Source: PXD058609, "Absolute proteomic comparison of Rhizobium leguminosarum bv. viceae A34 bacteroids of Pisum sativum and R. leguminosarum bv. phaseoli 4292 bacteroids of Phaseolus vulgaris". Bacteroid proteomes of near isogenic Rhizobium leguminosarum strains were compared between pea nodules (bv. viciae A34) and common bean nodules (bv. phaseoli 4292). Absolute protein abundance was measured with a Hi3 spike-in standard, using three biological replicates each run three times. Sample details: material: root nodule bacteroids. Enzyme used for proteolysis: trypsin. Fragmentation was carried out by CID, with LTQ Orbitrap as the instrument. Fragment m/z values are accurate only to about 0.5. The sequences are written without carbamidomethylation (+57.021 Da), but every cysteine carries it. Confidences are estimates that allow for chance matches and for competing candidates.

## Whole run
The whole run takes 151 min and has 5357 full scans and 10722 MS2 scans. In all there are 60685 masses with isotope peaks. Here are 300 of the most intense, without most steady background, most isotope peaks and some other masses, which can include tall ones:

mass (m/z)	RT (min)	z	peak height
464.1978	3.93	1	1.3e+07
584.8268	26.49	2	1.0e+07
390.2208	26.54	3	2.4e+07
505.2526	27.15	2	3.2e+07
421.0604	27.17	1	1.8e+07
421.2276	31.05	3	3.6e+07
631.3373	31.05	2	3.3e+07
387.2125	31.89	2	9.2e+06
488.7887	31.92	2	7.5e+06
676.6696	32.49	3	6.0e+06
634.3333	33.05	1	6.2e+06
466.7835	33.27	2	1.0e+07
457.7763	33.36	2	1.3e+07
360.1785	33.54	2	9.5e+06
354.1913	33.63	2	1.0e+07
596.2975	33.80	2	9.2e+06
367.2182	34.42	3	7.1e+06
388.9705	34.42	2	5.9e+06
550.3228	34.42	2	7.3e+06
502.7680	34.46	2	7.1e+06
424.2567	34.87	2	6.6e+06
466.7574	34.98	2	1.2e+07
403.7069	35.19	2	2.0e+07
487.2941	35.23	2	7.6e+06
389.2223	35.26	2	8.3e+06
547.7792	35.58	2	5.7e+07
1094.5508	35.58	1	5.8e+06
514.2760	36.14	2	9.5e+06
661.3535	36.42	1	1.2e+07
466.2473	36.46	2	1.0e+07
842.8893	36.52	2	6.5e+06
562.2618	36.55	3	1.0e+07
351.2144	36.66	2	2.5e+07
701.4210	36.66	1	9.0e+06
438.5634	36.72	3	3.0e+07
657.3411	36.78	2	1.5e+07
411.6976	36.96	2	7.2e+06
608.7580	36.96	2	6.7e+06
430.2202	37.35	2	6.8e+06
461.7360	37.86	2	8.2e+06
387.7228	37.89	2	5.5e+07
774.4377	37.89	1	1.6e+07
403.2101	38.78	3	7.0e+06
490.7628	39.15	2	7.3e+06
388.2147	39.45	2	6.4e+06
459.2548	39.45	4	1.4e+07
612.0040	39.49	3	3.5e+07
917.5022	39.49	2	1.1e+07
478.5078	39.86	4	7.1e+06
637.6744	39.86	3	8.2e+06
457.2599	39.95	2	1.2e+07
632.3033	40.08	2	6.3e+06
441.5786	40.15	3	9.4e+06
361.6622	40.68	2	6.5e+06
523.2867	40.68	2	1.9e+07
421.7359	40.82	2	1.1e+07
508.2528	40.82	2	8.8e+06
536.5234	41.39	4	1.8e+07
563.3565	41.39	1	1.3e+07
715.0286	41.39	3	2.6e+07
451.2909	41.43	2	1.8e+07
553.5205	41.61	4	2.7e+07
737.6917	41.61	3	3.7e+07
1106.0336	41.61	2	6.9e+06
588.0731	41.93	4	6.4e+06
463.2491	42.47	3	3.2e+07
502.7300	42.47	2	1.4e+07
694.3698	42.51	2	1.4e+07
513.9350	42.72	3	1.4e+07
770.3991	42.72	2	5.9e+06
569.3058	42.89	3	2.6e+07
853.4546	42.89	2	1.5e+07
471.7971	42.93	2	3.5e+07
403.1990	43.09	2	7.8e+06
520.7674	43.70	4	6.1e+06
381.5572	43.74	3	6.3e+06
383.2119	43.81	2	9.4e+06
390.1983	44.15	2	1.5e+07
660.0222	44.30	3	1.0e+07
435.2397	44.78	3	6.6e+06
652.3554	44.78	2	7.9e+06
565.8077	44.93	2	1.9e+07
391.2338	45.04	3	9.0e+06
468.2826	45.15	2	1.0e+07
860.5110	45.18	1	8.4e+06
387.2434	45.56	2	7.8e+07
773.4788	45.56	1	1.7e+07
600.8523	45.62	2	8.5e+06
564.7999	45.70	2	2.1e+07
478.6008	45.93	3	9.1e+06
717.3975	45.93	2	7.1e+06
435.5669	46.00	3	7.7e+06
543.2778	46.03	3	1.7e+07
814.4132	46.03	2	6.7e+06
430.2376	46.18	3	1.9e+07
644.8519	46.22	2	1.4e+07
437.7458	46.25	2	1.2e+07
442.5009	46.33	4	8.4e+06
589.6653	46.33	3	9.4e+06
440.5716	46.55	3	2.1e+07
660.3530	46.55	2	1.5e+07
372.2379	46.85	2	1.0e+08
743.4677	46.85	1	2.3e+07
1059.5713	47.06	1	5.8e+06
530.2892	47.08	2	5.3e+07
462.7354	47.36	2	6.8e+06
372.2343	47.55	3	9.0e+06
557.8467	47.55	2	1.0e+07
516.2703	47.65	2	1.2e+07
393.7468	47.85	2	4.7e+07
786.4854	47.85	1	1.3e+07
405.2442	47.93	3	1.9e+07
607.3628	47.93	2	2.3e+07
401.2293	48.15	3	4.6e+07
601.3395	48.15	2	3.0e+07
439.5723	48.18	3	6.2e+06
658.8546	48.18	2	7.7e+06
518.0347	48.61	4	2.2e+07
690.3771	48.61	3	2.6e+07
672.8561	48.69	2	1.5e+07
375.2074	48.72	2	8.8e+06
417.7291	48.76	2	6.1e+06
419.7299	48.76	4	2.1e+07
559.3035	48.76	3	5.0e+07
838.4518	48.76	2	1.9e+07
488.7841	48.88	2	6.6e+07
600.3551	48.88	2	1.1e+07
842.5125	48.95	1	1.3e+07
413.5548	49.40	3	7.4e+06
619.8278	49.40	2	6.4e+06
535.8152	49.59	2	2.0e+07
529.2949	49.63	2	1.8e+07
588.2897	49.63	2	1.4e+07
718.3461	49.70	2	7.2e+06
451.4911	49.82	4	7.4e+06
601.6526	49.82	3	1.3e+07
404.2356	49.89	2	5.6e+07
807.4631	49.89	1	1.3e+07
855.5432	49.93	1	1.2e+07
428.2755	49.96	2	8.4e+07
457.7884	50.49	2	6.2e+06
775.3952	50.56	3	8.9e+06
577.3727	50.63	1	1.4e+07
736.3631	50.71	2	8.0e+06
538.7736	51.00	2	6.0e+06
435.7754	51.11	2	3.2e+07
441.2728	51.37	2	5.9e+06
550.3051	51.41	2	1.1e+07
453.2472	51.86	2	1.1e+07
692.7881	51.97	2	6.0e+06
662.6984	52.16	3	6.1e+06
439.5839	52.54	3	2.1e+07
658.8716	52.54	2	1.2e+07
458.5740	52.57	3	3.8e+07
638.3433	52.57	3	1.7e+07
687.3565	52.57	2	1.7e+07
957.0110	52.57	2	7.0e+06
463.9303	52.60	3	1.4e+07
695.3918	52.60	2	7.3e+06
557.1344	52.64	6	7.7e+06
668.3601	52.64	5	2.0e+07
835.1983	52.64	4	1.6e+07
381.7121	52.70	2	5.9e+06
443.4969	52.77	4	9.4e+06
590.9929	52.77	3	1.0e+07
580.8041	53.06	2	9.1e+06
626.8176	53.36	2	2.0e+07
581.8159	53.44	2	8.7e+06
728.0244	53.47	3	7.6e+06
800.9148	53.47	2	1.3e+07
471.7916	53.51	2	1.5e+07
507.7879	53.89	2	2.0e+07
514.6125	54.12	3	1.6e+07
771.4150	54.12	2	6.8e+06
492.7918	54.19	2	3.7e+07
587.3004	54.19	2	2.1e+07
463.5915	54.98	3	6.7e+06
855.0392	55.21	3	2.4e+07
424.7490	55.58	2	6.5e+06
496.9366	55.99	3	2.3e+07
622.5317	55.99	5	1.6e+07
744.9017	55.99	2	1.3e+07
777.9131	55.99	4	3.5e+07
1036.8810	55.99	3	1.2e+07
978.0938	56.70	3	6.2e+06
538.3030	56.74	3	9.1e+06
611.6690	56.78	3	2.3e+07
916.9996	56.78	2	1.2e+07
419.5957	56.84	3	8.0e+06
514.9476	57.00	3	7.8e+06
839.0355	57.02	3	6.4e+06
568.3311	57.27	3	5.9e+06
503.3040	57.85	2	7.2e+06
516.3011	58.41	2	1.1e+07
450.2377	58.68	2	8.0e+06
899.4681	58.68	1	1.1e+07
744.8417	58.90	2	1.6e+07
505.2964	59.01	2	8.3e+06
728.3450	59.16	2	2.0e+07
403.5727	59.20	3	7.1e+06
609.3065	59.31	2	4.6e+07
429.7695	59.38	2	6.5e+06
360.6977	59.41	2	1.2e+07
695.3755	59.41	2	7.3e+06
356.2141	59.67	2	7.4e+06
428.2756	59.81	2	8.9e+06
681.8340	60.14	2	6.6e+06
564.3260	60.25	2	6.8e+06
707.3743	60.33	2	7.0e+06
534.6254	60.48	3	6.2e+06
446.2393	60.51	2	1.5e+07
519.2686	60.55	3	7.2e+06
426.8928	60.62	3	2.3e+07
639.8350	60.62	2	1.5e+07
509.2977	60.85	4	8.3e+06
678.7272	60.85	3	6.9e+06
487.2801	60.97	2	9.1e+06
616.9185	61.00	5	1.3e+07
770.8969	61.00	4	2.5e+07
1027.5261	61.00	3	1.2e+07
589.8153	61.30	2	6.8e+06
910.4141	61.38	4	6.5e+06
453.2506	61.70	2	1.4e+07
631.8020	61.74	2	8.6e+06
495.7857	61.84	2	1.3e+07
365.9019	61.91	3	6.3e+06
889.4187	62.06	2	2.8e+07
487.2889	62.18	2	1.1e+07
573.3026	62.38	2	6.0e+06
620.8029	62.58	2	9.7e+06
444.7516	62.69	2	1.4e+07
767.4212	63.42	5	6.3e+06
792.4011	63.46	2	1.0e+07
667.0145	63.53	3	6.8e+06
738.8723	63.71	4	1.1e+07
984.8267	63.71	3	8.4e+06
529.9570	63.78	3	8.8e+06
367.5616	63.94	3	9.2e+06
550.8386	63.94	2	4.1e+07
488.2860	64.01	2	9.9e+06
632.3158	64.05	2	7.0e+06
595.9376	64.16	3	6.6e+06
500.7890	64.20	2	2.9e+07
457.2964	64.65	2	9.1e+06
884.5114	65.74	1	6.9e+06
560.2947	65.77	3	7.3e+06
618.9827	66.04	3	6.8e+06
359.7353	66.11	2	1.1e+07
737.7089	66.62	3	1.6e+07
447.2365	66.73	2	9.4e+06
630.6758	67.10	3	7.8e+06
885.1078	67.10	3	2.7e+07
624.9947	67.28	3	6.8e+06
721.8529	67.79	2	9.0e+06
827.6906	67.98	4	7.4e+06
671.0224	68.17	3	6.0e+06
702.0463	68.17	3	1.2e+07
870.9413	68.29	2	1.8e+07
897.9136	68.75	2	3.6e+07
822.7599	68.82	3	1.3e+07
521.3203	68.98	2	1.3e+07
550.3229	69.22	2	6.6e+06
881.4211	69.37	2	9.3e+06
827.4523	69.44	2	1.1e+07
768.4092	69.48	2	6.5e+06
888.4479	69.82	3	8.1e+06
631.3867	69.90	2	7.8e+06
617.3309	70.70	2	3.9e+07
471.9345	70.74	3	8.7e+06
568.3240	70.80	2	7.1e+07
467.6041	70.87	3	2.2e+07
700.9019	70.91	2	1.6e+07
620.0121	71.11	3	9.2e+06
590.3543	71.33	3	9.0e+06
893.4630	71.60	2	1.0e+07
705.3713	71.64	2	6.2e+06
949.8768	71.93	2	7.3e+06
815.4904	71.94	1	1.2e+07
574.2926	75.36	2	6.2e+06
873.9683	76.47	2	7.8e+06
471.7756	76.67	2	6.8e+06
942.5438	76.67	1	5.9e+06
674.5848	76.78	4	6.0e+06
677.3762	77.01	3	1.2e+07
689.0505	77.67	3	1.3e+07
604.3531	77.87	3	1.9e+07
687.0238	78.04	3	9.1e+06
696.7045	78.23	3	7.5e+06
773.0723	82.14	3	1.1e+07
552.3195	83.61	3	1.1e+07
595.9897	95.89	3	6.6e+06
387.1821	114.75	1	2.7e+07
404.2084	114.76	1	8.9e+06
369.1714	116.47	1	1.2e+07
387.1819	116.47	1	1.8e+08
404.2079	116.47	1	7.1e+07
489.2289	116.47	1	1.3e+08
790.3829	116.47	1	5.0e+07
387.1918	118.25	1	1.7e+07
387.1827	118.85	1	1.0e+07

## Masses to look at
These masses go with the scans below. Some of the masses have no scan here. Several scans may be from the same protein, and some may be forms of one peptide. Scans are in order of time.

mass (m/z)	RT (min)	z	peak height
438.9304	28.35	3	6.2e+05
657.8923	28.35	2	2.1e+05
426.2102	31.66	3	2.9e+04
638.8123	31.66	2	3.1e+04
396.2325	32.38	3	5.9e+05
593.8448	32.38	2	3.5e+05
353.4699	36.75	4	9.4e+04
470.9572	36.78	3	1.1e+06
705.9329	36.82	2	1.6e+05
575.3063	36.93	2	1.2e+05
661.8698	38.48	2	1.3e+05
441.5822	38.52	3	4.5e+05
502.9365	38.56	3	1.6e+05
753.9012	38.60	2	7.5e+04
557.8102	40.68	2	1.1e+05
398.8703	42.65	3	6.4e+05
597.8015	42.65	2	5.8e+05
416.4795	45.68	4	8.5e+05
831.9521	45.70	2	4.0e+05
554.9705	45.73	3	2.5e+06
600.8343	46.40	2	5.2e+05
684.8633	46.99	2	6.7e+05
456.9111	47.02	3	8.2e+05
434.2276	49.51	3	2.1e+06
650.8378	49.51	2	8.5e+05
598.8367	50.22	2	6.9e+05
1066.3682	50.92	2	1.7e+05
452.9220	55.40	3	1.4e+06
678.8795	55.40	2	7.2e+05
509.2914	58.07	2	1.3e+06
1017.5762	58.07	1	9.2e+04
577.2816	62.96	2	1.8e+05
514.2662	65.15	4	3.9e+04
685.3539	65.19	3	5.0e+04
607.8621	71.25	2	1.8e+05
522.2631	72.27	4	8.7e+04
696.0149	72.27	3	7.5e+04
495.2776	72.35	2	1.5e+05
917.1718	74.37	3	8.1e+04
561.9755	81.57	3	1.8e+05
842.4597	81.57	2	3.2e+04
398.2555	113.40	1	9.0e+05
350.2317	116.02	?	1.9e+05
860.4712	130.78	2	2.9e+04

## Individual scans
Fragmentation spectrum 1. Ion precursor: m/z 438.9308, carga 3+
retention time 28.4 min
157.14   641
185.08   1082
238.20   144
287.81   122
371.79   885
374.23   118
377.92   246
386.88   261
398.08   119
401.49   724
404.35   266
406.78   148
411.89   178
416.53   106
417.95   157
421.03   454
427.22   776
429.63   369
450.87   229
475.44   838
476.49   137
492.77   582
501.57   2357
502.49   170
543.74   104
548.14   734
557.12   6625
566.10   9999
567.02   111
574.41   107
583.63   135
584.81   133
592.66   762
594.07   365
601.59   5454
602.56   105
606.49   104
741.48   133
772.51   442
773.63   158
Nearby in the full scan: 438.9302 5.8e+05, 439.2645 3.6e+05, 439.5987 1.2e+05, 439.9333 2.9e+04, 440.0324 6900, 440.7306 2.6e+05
Assigned peaks: 404.35 -> y3 +TRK; 475.44 -> y4 +A; 772.51 -> y7 +PTV; 386.88 -> y7(2+); 450.87 -> y8(2+) +K; 501.57 -> y9(2+) +T; 566.10 -> y10(2+) +E; 601.59 -> y11(2+) +A; 401.49 -> y11(3+); 185.08 -> b2 +LA; 421.03 -> b8(2+); 557.12 -> y10-H2O(2+); 157.14 -> a2; 476.49 -> y4 isotope; 773.63 -> y7 isotope
Rank 1: LAETKPTVATRK 0.99

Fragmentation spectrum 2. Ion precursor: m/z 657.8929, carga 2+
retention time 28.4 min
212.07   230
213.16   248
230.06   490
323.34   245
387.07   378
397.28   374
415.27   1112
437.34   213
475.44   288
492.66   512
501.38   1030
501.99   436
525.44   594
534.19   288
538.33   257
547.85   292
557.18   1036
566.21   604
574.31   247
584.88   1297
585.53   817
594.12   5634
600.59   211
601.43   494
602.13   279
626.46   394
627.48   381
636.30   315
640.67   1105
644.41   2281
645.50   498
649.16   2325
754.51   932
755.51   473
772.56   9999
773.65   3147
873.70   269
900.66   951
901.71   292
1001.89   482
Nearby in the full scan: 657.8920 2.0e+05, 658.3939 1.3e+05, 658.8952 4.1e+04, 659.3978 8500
Same neutral mass as scan 1, at another charge and at about the same time. Recurring here: scan 1's y4, y7, y9(2+) and y11(2+).
Assigned peaks: 475.44 -> y4; 574.31 -> y5 +V; 772.56 -> y7 +PT; 900.66 -> y8 +K; 501.38 -> y9(2+) +T; 601.43 -> y11(2+) +AE; 415.27 -> b4; 584.88 -> b11(2+); 754.51 -> y7-H2O; 557.18 -> y10-H2O(2+); 397.28 -> b4-H2O; 525.44 -> b5-H2O; 649.16 -> parent-H2O(2+); 773.65 -> y7 isotope; 901.71 -> y8 isotope
Rank 1: LAETKPTVATRK 0.99

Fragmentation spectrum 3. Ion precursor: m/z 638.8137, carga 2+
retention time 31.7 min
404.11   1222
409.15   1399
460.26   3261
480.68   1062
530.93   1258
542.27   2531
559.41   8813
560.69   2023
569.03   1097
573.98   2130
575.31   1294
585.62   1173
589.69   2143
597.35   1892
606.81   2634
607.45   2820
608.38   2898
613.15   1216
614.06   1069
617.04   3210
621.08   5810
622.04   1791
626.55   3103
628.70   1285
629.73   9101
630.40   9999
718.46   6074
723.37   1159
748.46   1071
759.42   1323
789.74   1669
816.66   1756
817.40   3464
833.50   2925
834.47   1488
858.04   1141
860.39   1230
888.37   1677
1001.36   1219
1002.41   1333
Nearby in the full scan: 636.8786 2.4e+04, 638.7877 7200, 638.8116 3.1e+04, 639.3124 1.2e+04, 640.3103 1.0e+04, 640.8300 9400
Assigned peaks: 460.26 -> y4; 718.46 -> y6 +EE; 833.50 -> y7 +D; 559.41 -> b5; 817.40 -> b7 +EE; 888.37 -> b8 +A; 542.27 -> b5-NH3; 629.73 -> parent-H2O(2+); 834.47 -> y7 isotope
Rank 1: RTGEDEEALTR 0.95

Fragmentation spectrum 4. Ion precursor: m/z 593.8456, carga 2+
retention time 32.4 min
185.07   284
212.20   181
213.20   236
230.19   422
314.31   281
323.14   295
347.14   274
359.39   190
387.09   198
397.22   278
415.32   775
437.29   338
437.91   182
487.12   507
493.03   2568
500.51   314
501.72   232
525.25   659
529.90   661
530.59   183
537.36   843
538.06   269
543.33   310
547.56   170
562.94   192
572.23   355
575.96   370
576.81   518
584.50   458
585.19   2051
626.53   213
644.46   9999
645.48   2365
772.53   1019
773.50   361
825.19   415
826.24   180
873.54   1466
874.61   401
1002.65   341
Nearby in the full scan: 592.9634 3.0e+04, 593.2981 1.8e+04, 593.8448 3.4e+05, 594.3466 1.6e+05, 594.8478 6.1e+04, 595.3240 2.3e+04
Compared with scan 1, this peptide measures about 128.09 Da lighter. Shared peaks include scan 1's b2. Moved by the same mass, divided by the ion's charge: that scan's y4 to 347.14 (y3 here), y7 to 644.46 (y6 here), y9(2+) to 437.29 (y8(2+) here), y11(2+) to 537.36 (y10(2+) here).
Assigned peaks: 347.14 -> y3 +ATR; 644.46 -> y6 +PTV; 772.53 -> y7 +K; 873.54 -> y8 +T; 437.29 -> y8(2+); 1002.65 -> y9 +E; 537.36 -> y10(2+) +A; 185.07 -> b2 +LA; 314.31 -> b3 +E; 415.32 -> b4 +T; 543.33 -> b5 +K; 626.53 -> y6-H2O; 493.03 -> y9-H2O(2+); 397.22 -> b4-H2O; 585.19 -> parent-H2O(2+); 645.48 -> y6 isotope; 773.50 -> y7 isotope; 874.61 -> y8 isotope
Rank 1: LAETKPTVATR 0.99

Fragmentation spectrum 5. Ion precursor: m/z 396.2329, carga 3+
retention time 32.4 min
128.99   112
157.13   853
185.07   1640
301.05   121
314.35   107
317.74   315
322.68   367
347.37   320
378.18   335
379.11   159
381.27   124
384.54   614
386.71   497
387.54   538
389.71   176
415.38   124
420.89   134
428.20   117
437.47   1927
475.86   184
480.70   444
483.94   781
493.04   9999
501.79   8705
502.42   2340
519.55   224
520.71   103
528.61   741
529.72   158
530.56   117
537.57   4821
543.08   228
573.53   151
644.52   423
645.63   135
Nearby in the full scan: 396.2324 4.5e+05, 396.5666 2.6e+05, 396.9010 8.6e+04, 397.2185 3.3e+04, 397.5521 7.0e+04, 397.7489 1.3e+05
The same neutral mass as scan 4, in a different charge state and at about the same time. Shared peaks include that scan's b2, y3, y6, y8(2+) and y10(2+).
Assigned peaks: 347.37 -> y3 +ATR; 644.52 -> y6 +PTV; 322.68 -> y6(2+); 386.71 -> y7(2+) +K; 437.47 -> y8(2+) +T; 501.79 -> y9(2+) +E; 537.57 -> y10(2+) +A; 185.07 -> b2 +LA; 493.04 -> y9-H2O(2+); 157.13 -> a2 or y1-H2O; 645.63 -> y6 isotope
Rank 1: LAETKPTVATR 0.99

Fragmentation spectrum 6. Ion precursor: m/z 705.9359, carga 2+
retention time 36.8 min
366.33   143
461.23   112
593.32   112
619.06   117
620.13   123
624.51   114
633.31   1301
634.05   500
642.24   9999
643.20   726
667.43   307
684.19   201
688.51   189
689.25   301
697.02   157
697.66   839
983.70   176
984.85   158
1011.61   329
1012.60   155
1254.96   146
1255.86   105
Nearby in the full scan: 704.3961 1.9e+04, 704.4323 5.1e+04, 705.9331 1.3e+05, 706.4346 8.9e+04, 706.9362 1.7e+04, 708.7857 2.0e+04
Assigned peaks: 667.43 -> b6; 1011.61 -> b10; 633.31 -> b12(2+) +PR; 1012.60 -> b10 isotope
Rank 1: RVIAVQSTGVPRK 0.90

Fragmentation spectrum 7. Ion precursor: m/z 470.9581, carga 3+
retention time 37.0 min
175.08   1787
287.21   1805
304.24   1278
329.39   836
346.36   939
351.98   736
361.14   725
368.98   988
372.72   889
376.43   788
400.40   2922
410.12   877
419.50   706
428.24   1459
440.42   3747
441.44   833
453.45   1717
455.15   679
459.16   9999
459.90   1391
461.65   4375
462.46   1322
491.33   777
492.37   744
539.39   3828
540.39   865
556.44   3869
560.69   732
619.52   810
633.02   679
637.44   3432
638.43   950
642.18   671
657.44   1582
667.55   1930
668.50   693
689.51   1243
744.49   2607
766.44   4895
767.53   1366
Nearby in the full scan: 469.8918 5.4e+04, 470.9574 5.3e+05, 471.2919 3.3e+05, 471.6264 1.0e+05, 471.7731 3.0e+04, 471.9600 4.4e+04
Assigned peaks: 400.40 -> y3 +PRK; 556.44 -> y5 +GV; 657.44 -> y6 +T; 329.39 -> y6(2+); 744.49 -> y7 +S; 372.72 -> y7(2+); 440.42 -> b4; 539.39 -> b5 +V; 667.55 -> b6 +Q; 633.02 -> b12(2+); 368.98 -> b7-H2O(2+); 419.50 -> b8-H2O(2+); 441.44 -> b4 isotope; 540.39 -> b5 isotope; 668.50 -> b6 isotope
Rank 1: RVIAVQSTGVPRK 0.99

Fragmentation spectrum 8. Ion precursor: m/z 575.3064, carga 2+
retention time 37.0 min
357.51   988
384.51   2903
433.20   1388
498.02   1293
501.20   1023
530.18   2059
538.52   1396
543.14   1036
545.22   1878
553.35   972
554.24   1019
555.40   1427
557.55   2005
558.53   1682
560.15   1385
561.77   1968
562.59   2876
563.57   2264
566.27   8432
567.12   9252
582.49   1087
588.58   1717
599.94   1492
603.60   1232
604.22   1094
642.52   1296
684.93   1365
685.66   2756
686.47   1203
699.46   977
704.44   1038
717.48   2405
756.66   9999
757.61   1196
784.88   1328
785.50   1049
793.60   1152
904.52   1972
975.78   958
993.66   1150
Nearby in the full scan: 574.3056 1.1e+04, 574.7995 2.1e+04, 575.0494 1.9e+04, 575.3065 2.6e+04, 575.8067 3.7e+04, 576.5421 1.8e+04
Assigned peaks: 588.58 -> y6; 717.48 -> y7 +E; 993.66 -> y9 +FE; 433.20 -> b3 +RFE; 904.52 -> b8; 699.46 -> y7-H2O; 545.22 -> b4-NH3; 566.27 -> parent-H2O(2+)
Rank 1: RFEEATVAAR 0.80

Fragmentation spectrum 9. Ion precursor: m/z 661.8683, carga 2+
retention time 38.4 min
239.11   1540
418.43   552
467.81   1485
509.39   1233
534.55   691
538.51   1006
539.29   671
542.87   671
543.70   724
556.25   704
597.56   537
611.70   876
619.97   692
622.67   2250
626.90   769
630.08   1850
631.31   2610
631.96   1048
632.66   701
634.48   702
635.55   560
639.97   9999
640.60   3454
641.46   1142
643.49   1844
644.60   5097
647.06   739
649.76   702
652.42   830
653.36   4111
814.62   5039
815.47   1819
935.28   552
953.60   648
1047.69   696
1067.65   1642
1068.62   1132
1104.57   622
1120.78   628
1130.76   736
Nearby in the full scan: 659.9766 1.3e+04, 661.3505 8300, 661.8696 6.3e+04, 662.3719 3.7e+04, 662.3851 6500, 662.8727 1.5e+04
Assigned peaks: 814.62 -> y8; 542.87 -> y10(2+) +NR; 611.70 -> y11(2+) +H; 239.11 -> b2 +TH; 509.39 -> b4 +NR; 467.81 -> b9(2+); 1047.69 -> b10 +L; 556.25 -> y5-NH3; 953.60 -> y9-NH3; 1067.65 -> y10-NH3; 1130.76 -> b11-H2O; 1120.78 -> a11; 815.47 -> y8 isotope; 1068.62 -> y10-NH3 isotope
Rank 1: THNRPSGLALTR 0.99

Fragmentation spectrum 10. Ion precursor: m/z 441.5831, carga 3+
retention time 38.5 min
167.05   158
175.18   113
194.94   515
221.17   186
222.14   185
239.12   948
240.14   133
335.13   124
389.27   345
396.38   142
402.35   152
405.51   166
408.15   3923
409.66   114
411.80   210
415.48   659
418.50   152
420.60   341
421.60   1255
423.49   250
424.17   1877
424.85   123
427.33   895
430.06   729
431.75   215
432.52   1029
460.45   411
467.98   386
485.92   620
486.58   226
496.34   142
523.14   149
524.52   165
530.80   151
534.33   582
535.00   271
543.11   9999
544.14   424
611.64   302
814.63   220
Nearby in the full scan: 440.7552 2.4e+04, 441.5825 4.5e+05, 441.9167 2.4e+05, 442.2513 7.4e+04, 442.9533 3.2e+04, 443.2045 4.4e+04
The same neutral mass as scan 9, in a different charge state and at about the same time. Shared peaks include scan 9's b2, b9(2+), y8, y10(2+) and y11(2+).
Assigned peaks: 389.27 -> y3 +LTR; 460.45 -> y4 +A; 814.63 -> y8; 485.92 -> y9(2+) +R; 543.11 -> y10(2+) +N; 611.64 -> y11(2+) +H; 239.12 -> b2 +TH; 432.52 -> b8(2+); 467.98 -> b9(2+) +A; 424.17 -> b8-NH3(2+); 408.15 -> y8(2+) or y11(3+)
Rank 1: THNRPSGLALTR 0.99

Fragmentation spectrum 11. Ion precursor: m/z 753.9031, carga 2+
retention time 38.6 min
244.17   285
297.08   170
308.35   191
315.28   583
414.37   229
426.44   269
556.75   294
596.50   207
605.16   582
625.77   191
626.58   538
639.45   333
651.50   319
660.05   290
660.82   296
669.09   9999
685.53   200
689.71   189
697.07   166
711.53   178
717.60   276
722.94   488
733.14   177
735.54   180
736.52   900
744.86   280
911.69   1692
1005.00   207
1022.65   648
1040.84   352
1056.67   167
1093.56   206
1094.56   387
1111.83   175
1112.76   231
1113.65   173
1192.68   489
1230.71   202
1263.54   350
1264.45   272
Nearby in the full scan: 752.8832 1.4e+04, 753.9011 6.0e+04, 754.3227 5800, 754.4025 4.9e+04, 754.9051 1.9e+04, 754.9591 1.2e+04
Assigned peaks: 244.17 -> y2 +PK; 315.28 -> y3 +A; 685.53 -> y6 +VRD; 911.69 -> y8 +PE; 669.09 -> y12(2+); 596.50 -> b6; 1192.68 -> b11; 1263.54 -> b12 +A; 1022.65 -> y9-H2O; 1093.56 -> y10-H2O; 1094.56 -> y10-NH3; 660.05 -> y12-H2O(2+); 1264.45 -> b12 isotope
Rank 1: AVPQAEPEVRDAPK 0.99

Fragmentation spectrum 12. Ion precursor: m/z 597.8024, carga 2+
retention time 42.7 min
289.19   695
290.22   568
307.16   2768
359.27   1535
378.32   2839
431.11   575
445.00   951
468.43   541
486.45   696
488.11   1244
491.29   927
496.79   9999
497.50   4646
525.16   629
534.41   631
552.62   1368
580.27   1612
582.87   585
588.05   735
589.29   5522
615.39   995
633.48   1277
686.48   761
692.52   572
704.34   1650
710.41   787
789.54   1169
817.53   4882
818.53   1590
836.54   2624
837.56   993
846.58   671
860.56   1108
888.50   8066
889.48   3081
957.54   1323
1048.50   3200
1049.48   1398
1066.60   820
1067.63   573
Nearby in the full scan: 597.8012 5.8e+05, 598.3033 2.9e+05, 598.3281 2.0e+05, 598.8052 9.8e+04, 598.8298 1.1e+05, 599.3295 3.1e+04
Assigned peaks: 307.16 -> y2 +CK; 378.32 -> y3 +A; 491.29 -> y4 +I; 836.54 -> y7 +PTF; 496.79 -> y8(2+) +R; 359.27 -> b3 +SDR; 704.34 -> b6 +PTF; 817.53 -> b7 +I; 888.50 -> b8 +A; 445.00 -> b8(2+); 1048.50 -> b9 +C; 289.19 -> y2-H2O; 686.48 -> b6-H2O; 589.29 -> parent-H2O(2+); 818.53 -> b7 isotope; 837.56 -> y7 isotope; 889.48 -> b8 isotope; 1049.48 -> b9 isotope
Rank 1: SDRPTFIACK 0.99

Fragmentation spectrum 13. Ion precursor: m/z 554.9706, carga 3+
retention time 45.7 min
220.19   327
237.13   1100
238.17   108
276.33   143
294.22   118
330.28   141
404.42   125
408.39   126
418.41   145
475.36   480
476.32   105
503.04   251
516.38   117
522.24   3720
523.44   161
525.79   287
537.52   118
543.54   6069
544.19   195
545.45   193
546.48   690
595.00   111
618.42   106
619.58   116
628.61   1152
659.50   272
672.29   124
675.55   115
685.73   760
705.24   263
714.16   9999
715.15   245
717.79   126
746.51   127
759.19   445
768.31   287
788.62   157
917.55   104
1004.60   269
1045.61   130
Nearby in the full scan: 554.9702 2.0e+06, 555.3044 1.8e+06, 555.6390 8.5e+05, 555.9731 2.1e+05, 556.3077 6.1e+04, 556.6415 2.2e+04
Assigned peaks: 475.36 -> y4; 546.48 -> y5 +A; 659.50 -> y6 +I; 917.55 -> y8 +EE; 1045.61 -> y10 +GA; 628.61 -> y12(2+) +PL; 685.73 -> y13(2+) +N; 714.16 -> y14(2+) +G; 522.24 -> y15(3+) +H; 237.13 -> b2 +VH; 746.51 -> b8; 1004.60 -> b10 +EE; 503.04 -> b10(2+); 759.19 -> b15(2+); 220.19 -> b2-NH3; 476.32 -> y4 isotope
Rank 1: VHGNPLGAEEIAATRK 0.99

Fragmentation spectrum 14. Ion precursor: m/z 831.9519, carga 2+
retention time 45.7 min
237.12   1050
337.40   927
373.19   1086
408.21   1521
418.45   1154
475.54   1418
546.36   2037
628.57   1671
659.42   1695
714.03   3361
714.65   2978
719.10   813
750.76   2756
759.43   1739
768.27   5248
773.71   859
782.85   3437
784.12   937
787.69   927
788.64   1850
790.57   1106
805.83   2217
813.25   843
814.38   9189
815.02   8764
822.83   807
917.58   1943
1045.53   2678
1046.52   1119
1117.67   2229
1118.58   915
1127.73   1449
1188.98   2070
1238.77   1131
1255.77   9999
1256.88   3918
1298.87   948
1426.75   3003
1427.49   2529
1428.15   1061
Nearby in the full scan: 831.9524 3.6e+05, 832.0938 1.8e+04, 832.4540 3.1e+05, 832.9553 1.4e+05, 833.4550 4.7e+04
Same neutral mass as scan 13, in a different charge state and at about the same time. The peaks in common include that scan's b2, y4, y5, y6, y8, y10, y12(2+) and y14(2+).
Assigned peaks: 475.54 -> y4; 546.36 -> y5 +A; 659.42 -> y6 +I; 788.64 -> y7 +E; 917.58 -> y8 +E; 1045.53 -> y10 +GA; 1255.77 -> y12 +PL; 628.57 -> y12(2+); 1426.75 -> y14 +GN; 714.03 -> y14(2+); 782.85 -> y15(2+) +H; 237.12 -> b2 +VH; 408.21 -> b4 +GN; 1117.67 -> b11; 1238.77 -> y12-NH3; 773.71 -> y15-H2O(2+); 822.83 -> parent-H2O(2+); 1046.52 -> y10 isotope; 1118.58 -> b11 isotope; 1256.88 -> y12 isotope
Rank 1: VHGNPLGAEEIAATRK 0.99

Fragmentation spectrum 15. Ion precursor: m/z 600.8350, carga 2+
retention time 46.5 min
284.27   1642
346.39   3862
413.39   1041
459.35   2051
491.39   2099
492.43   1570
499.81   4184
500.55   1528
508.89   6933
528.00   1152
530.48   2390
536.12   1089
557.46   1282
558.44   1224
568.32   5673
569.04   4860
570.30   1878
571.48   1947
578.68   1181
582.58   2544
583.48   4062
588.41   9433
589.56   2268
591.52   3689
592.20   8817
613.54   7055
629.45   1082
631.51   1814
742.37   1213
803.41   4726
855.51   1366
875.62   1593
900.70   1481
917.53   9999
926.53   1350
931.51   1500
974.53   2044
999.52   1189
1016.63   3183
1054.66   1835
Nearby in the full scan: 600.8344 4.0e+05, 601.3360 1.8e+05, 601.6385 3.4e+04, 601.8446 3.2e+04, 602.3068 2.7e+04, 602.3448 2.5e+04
Assigned peaks: 346.39 -> y3 +AQK; 459.35 -> y4 +L; 530.48 -> y5 +A; 631.51 -> y6 +T; 803.41 -> y8 +GD; 917.53 -> y9 +N; 1016.63 -> y10 +V; 508.89 -> y10(2+); 284.27 -> b3 +ALV; 570.30 -> b6 +NGD; 742.37 -> b8 +TA; 855.51 -> b9 +L; 926.53 -> b10 +A; 1054.66 -> b11 +Q; 592.20 -> parent-H2O(2+)
Rank 1: ALVNGDTALAQK 0.99

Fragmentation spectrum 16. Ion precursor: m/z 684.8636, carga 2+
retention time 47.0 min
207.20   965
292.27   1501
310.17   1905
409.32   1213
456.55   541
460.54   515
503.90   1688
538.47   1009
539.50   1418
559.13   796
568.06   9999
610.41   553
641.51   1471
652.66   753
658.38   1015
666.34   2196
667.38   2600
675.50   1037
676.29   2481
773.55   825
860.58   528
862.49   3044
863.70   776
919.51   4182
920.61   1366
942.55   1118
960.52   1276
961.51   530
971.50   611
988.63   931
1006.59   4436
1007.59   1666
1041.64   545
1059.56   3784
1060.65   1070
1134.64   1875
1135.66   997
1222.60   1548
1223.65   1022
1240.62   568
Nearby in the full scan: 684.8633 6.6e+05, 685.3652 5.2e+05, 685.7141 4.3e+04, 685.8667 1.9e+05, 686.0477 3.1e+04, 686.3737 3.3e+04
Assigned peaks: 310.17 -> y2 +YK; 409.32 -> y3 +V; 538.47 -> y4 +E; 666.34 -> y5 +K; 862.49 -> y7 +PV; 919.51 -> y8 +G; 460.54 -> y8(2+); 1006.59 -> y9 +S; 503.90 -> y9(2+); 539.50 -> y10(2+) +A; 1134.64 -> y11 +G; 568.06 -> y11(2+); 641.51 -> y12(2+) +F; 960.52 -> b10; 1059.56 -> b11 +V; 1222.60 -> b12 +Y; 988.63 -> y9-H2O; 942.55 -> b10-H2O; 1041.64 -> b11-H2O; 207.20 -> a2; 292.27 -> b3 or y2-H2O; 920.61 -> y8 isotope; 961.51 -> b10 isotope; 1007.59 -> y9 isotope; 1060.65 -> b11 isotope; 1135.66 -> y11 isotope; 1223.65 -> b12 isotope
Rank 1: SFGASGPVKEVYK 0.99

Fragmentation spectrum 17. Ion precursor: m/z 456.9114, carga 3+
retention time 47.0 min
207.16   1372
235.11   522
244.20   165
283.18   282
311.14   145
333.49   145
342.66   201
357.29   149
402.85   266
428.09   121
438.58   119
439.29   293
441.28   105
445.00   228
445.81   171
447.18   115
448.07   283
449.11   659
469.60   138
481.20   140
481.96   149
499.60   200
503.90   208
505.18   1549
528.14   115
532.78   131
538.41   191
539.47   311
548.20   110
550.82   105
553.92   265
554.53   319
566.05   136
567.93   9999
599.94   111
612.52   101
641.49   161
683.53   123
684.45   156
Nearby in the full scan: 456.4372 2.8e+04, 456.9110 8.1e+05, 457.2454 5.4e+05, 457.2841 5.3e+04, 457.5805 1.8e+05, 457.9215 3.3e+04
The same neutral mass as scan 16, in a different charge state and at about the same time. Recurring here: scan 16's y9(2+), y10(2+) and y11(2+).
Assigned peaks: 503.90 -> y9(2+); 539.47 -> y10(2+) +A; 567.93 -> y11(2+) +G; 235.11 -> b2 +SF; 207.16 -> a2
Rank 1: SFGASGPVKEVYK 0.99

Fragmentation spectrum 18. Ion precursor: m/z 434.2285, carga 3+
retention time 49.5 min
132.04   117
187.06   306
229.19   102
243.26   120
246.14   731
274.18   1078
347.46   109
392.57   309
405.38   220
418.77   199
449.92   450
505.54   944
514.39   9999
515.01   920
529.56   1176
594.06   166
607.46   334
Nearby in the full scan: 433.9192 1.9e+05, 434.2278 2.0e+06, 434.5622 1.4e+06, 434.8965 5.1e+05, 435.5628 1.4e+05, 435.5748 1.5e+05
Assigned peaks: 392.57 -> y8(2+); 449.92 -> y9(2+) +D; 514.39 -> y10(2+) +E; 607.46 -> y11(2+) +W; 405.38 -> y11(3+); 274.18 -> b2 +SW; 505.54 -> y10-H2O(2+)
Rank 1: SWEDGLAKAPAR 0.90

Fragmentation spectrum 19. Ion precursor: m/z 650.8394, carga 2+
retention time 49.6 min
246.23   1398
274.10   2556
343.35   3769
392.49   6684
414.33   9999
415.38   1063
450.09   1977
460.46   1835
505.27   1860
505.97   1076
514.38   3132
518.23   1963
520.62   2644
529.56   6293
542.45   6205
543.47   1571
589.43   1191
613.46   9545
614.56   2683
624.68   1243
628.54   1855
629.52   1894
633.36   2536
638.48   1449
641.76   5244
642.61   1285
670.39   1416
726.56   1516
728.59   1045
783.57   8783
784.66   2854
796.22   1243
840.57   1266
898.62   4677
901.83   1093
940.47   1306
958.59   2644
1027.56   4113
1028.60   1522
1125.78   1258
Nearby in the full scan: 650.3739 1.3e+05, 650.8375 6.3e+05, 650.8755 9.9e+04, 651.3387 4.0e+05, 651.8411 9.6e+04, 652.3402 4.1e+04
The same neutral mass as scan 18, in a different charge state and at about the same time. The peaks in common include scan 18's b2, y8(2+), y9(2+) and y10(2+).
Assigned peaks: 343.35 -> y3 +PAR; 414.33 -> y4 +A; 542.45 -> y5 +K; 613.46 -> y6 +A; 726.56 -> y7 +L; 783.57 -> y8 +G; 392.49 -> y8(2+); 898.62 -> y9 +D; 450.09 -> y9(2+); 1027.56 -> y10 +E; 514.38 -> y10(2+); 274.10 -> b2 +SW; 518.23 -> b4 +ED; 958.59 -> b9; 670.39 -> b6-H2O; 940.47 -> b9-H2O; 246.23 -> y2 or a2; 641.76 -> parent-H2O(2+); 415.38 -> y4 isotope; 543.47 -> y5 isotope; 614.56 -> y6 isotope; 784.66 -> y8 isotope; 1028.60 -> y10 isotope
Rank 1: SWEDGLAKAPAR 0.99

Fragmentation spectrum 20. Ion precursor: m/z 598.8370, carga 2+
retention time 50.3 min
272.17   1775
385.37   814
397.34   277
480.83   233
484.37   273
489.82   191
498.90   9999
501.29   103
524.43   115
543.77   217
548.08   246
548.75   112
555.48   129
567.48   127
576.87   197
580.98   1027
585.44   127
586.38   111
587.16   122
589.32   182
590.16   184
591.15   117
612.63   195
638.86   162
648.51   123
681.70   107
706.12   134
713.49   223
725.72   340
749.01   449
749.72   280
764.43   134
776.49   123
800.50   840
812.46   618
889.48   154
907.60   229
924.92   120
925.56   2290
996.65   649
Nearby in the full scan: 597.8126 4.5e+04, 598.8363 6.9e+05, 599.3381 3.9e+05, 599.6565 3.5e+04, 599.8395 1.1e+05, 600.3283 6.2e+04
Assigned peaks: 272.17 -> y2 +PR; 385.37 -> y3 +I; 800.50 -> y7; 996.65 -> y9 +PV; 498.90 -> y9(2+); 397.34 -> b4; 812.46 -> b8; 925.56 -> b9 +I; 907.60 -> b9-H2O
Rank 1: AEPVSTQVIPR 0.99

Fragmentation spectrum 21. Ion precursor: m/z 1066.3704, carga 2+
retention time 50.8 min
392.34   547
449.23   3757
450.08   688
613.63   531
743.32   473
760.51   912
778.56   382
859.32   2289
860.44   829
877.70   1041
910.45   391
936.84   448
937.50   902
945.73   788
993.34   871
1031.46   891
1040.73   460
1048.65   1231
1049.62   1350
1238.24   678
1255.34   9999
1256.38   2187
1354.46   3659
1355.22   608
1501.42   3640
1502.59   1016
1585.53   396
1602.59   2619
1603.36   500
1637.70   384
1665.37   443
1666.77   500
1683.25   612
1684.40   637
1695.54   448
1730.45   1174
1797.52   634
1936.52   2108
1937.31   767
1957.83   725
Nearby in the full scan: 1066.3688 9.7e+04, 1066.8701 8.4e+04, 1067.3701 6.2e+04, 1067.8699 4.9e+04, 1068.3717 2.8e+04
Assigned peaks: no ion series assigned
Rank 1: no peptide assigned

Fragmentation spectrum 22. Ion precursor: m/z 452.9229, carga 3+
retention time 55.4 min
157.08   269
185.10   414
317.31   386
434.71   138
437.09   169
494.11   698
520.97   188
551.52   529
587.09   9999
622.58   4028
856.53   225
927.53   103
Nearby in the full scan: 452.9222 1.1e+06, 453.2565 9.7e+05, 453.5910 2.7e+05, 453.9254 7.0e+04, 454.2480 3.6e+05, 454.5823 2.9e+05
Assigned peaks: 317.31 -> y3 +LGK; 494.11 -> y9(2+); 551.52 -> y10(2+) +D; 587.09 -> y11(2+) +A; 622.58 -> y12(2+) +A; 185.10 -> b2 +IA; 856.53 -> y8-NH3; 157.08 -> a2
Rank 1: IAADLERVGDLGK 0.99

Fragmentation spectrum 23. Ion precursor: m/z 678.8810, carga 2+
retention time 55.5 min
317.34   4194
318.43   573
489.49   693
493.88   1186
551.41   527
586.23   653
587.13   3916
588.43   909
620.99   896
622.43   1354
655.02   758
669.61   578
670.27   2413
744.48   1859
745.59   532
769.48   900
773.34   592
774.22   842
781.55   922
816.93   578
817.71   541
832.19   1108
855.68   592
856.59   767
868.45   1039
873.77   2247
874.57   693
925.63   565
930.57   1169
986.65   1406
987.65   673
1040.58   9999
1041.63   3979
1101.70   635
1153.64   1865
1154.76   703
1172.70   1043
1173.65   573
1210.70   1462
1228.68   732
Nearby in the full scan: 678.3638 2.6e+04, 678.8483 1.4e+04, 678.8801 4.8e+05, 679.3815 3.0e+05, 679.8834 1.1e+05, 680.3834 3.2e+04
The same neutral mass as scan 22, in a different charge state and at about the same time. The peaks in common include that scan's y3, y9(2+), y10(2+), y11(2+) and y12(2+).
Assigned peaks: 317.34 -> y3 +LGK; 489.49 -> y5 +GD; 588.43 -> y6 +V; 744.48 -> y7 +R; 986.65 -> y9 +LE; 493.88 -> y9(2+); 1101.70 -> y10 +D; 551.41 -> y10(2+); 1172.70 -> y11 +A; 587.13 -> y11(2+); 622.43 -> y12(2+) +A; 769.48 -> b7; 868.45 -> b8 +V; 925.63 -> b9 +G; 1040.58 -> b10 +D; 1153.64 -> b11 +L; 1210.70 -> b12 +G; 856.59 -> y8-NH3; 670.27 -> parent-H2O(2+); 745.59 -> y7 isotope; 987.65 -> y9 isotope; 1041.63 -> b10 isotope; 1173.65 -> y11 isotope
Rank 1: IAADLERVGDLGK 0.99

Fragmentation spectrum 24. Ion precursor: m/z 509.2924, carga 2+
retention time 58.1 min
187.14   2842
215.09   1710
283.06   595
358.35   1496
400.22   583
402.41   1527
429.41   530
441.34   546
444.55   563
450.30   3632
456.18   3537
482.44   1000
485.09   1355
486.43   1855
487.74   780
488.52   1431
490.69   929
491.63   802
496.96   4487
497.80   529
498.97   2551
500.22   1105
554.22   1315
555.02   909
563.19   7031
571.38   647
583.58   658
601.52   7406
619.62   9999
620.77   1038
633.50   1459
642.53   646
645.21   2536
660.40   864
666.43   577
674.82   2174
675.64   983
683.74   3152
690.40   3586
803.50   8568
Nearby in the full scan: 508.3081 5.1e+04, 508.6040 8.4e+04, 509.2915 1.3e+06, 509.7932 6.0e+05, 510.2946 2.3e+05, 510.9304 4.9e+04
Assigned peaks: 358.35 -> y3 +PNK; 429.41 -> y4 +A; 486.43 -> y5 +G; 633.50 -> y6 +F; 690.40 -> y7 +G; 803.50 -> y8 +I; 402.41 -> y8(2+); 215.09 -> b2 +TI; 660.40 -> b7; 571.38 -> b6-H2O; 642.53 -> b7-H2O; 187.14 -> a2
Rank 1: TIIGFGAPNK 0.95

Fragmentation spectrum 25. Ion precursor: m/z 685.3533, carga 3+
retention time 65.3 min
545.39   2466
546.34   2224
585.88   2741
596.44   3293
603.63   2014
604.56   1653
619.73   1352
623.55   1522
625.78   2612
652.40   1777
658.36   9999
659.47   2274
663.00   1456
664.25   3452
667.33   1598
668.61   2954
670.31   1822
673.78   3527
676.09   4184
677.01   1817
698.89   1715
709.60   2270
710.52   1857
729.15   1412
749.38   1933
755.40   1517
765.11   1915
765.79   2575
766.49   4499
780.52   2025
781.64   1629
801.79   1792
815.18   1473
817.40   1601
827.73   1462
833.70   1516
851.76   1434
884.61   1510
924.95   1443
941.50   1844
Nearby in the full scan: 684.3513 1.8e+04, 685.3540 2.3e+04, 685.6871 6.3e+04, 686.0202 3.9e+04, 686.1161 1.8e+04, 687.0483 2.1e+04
Assigned peaks: 596.44 -> y5; 709.60 -> y6 +I; 780.52 -> y7 +A; 585.88 -> y11(2+); 698.89 -> y13(2+) +PE; 658.36 -> b6; 755.40 -> b7 +P; 941.50 -> b9 +EG; 673.78 -> b13(2+); 659.47 -> b6 isotope
Rank 1: RMAGELPEGFDAAISAYKK 0.99

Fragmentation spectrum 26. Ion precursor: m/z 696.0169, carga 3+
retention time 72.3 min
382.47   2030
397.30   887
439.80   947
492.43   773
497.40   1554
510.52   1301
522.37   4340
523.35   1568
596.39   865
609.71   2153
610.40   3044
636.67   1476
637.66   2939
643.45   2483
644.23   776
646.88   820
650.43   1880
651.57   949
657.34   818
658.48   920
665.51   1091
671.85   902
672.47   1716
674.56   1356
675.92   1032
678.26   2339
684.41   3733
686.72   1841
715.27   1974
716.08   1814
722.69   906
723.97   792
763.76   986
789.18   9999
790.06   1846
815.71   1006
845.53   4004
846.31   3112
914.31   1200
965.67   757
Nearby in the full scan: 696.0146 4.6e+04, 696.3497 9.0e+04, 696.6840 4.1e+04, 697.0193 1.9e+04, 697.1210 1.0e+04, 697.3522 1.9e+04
Assigned peaks: 522.37 -> y4; 650.43 -> y5 +K; 382.47 -> y6(2+) +L; 439.80 -> y7(2+) +D; 497.40 -> y8(2+) +D; 636.67 -> y10(2+) +YD; 671.85 -> y11(2+) +A; 715.27 -> y12(2+) +S; 789.18 -> y13(2+) +F; 845.53 -> y14(2+) +I; 914.31 -> y15(2+) +H; 397.30 -> b4; 657.34 -> b6 +IF; 492.43 -> b5-H2O; 523.35 -> y4 isotope; 651.57 -> y5 isotope
Rank 1: ASTHIFSAYDDDLKFLSR 0.99

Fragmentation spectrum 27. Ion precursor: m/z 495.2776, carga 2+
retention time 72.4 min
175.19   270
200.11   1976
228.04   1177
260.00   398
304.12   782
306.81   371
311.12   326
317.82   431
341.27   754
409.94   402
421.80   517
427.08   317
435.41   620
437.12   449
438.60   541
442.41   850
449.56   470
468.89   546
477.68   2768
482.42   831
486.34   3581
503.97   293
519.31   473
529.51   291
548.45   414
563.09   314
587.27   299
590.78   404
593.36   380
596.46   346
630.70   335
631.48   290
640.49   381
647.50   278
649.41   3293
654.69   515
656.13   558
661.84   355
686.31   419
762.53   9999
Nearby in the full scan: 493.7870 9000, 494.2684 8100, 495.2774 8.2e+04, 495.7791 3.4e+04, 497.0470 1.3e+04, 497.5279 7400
Assigned peaks: 175.19 -> y1 +R; 304.12 -> y2 +E; 435.41 -> y3 +M; 548.45 -> y4 +L; 649.41 -> y5 +T; 762.53 -> y6 +L; 228.04 -> b2 +NI; 341.27 -> b3 +L; 442.41 -> b4 +T; 686.31 -> b6 +LM; 200.11 -> a2; 486.34 -> parent-H2O(2+)
Rank 1: NILTLMER 0.99

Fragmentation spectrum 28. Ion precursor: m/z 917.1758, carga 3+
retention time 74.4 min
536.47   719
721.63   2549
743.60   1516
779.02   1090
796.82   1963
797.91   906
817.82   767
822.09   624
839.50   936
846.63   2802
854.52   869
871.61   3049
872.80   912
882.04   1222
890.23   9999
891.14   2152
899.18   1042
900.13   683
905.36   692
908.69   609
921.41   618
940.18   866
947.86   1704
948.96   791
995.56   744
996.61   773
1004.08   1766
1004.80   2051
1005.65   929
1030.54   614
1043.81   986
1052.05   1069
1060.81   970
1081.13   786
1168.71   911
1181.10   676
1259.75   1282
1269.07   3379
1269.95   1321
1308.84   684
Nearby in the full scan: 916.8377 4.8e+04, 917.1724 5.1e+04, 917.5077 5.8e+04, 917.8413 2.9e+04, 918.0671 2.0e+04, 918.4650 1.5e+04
Assigned peaks: 743.60 -> y7; 871.61 -> y8 +K; 1043.81 -> y10 +GD; 721.63 -> y13(2+) +REI; 890.23 -> y16(2+) +HAE; 947.86 -> y17(2+) +D; 1060.81 -> y19(2+) +IL; 779.02 -> y21(3+) +DV; 1269.07 -> y23(2+) +SD; 796.82 -> b14(2+); 882.04 -> b16(2+) +IG; 1259.75 -> y23-H2O(2+); 872.80 -> y8 isotope
Rank 1: VISDDVILDHAEREIGDKAIVTIAR picked at isotope +1 0.90

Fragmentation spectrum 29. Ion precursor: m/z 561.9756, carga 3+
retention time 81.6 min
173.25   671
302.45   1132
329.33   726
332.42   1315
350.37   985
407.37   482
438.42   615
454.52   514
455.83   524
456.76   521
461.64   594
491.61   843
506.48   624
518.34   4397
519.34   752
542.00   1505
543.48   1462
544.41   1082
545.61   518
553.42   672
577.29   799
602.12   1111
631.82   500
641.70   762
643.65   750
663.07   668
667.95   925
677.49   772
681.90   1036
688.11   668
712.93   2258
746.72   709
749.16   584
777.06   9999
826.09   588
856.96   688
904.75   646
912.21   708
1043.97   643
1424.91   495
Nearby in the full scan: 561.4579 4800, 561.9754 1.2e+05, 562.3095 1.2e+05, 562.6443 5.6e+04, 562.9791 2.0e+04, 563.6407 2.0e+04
Assigned peaks: 602.12 -> y6; 407.37 -> b8(2+); 506.48 -> b10(2+) +VV; 542.00 -> b11(2+) +A; 577.29 -> b12(2+) +A; 677.49 -> b14(2+) +AE; 1424.91 -> b15 +A; 712.93 -> b15(2+); 777.06 -> b16(2+) +K; 518.34 -> b16(3+); 663.07 -> y14-H2O(2+)
Rank 1: HFGITADAVVAAAEAKL 0.98

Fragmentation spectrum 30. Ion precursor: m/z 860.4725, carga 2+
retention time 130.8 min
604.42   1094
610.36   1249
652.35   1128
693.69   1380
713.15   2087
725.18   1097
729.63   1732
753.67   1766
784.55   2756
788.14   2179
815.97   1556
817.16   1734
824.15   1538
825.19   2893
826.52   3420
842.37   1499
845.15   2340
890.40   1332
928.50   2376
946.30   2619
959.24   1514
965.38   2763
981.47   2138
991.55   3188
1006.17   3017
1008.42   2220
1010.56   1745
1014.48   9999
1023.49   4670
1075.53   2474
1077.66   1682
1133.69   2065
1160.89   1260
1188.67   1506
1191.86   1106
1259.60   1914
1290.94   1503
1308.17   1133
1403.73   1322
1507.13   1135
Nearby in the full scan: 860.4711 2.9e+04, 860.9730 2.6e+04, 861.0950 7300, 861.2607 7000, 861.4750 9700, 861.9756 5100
Assigned peaks: 729.63 -> y7; 1188.67 -> y12; 1259.60 -> y13 +A; 991.55 -> b10; 1403.73 -> b14
Rank 1: VTIFASGSEVEIAVAAR 0.90

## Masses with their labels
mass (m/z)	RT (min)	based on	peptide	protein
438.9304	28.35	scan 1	LAETKPTVATRK	Transketolase (A0A2Z4YEP2)
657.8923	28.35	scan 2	LAETKPTVATRK	Transketolase (A0A2Z4YEP2)
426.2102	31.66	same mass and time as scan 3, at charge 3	RTGEDEEALTR	ATP-dependent Clp protease ATP-binding subunit ClpA (A0A1L3Z8G3)
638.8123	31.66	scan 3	RTGEDEEALTR	ATP-dependent Clp protease ATP-binding subunit ClpA (A0A1L3Z8G3)
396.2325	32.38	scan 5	LAETKPTVATR	Transketolase (A0A2Z4YEP2)
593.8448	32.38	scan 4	LAETKPTVATR	Transketolase (A0A2Z4YEP2)
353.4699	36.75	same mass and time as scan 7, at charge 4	RVIAVQSTGVPRK	Phosphate-specific transport system accessory protein PhoU (A0A1B1CEP4)
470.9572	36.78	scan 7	RVIAVQSTGVPRK	Phosphate-specific transport system accessory protein PhoU (A0A1B1CEP4)
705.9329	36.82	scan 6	RVIAVQSTGVPRK	Phosphate-specific transport system accessory protein PhoU (A0A1B1CEP4)
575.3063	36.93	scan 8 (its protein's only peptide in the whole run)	RFEEATVAAR (uncertain)	Uncharacterized protein (A0A444HTT1), if the peptide is right (rests on one peptide)
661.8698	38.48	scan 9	THNRPSGLALTR	Transketolase (A0A2Z4YEP2)
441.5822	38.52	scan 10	THNRPSGLALTR	Transketolase (A0A2Z4YEP2)
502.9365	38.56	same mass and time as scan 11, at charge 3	AVPQAEPEVRDAPK	ATP-dependent Clp protease ATP-binding subunit ClpA (A0A1L3Z8G3)
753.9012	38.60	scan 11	AVPQAEPEVRDAPK	ATP-dependent Clp protease ATP-binding subunit ClpA (A0A1L3Z8G3)
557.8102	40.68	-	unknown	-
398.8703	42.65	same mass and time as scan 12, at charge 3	SDRPTFIACK	Transketolase (A0A2Z4YEP2)
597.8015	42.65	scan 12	SDRPTFIACK	Transketolase (A0A2Z4YEP2)
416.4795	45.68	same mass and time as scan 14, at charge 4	VHGNPLGAEEIAATRK	Transketolase (A0A2Z4YEP2)
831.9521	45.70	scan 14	VHGNPLGAEEIAATRK	Transketolase (A0A2Z4YEP2)
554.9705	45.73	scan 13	VHGNPLGAEEIAATRK	Transketolase (A0A2Z4YEP2)
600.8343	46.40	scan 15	ALVNGDTALAQK	Phosphate-specific transport system accessory protein PhoU (A0A1B1CEP4)
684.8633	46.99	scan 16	SFGASGPVKEVYK	Transketolase (A0A2Z4YEP2)
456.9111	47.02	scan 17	SFGASGPVKEVYK	Transketolase (A0A2Z4YEP2)
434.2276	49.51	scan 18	SWEDGLAKAPAR	Transketolase (A0A2Z4YEP2)
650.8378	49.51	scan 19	SWEDGLAKAPAR	Transketolase (A0A2Z4YEP2)
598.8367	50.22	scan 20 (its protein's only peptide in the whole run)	AEPVSTQVIPR	Adenylosuccinate lyase (A0A154IB95) (rests on one peptide)
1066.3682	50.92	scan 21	unknown	-
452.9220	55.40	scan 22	IAADLERVGDLGK	Phosphate-specific transport system accessory protein PhoU (A0A1B1CEP4)
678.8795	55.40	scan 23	IAADLERVGDLGK	Phosphate-specific transport system accessory protein PhoU (A0A1B1CEP4)
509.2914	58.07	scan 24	TIIGFGAPNK	Transketolase (A0A2Z4YEP2)
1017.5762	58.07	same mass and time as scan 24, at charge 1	TIIGFGAPNK	Transketolase (A0A2Z4YEP2)
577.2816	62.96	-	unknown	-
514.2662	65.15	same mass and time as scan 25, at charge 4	RMAGELPEGFDAAISAYKK	Transketolase (A0A2Z4YEP2)
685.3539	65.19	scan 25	RMAGELPEGFDAAISAYKK	Transketolase (A0A2Z4YEP2)
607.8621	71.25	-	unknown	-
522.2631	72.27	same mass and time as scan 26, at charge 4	ASTHIFSAYDDDLKFLSR	Phosphate-specific transport system accessory protein PhoU (A0A1B1CEP4)
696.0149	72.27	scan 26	ASTHIFSAYDDDLKFLSR	Phosphate-specific transport system accessory protein PhoU (A0A1B1CEP4)
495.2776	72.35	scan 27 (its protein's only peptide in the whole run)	NILTLMER	Beta-D-glucoside glucohydrolase (A0A7Z0J1D4) (rests on one peptide)
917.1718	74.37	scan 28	VISDDVILDHAEREIGDKAIVTIAR picked at isotope +1	Phosphate-specific transport system accessory protein PhoU (A0A1B1CEP4)
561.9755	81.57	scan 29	HFGITADAVVAAAEAKL	Transketolase (A0A2Z4YEP2)
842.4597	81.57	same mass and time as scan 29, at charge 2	HFGITADAVVAAAEAKL	Transketolase (A0A2Z4YEP2)
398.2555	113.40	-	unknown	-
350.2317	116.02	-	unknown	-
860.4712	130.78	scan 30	VTIFASGSEVEIAVAAR	Transketolase (A0A2Z4YEP2)

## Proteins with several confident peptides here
- Scans 1, 2, 4, 5, 9, 10, 12, 13, 14, 16, 17, 18, 19, 24, 25, 29 and 30: 11 peptides of Transketolase (DLJ82_2163, A0A2Z4YEP2). These scans cover residues 234-253, 259-274, 306-317, 323-341, 343-354, 505-516, 547-563 and 628-657 of its 657 residues.
- Scans 3 and 11: 2 peptides of ATP-dependent Clp protease ATP-binding subunit ClpA (BMW22_10090, A0A1L3Z8G3). These scans cover residues 642-652 and 807-820 of its 832 residues.
- Scans 6, 7, 15, 22, 23, 26 and 28: 5 peptides of Phosphate-specific transport system accessory protein PhoU (BA011_22540, A0A1B1CEP4). These scans cover residues 2-19, 38-74, 91-103 and 108-120 of its 237 residues.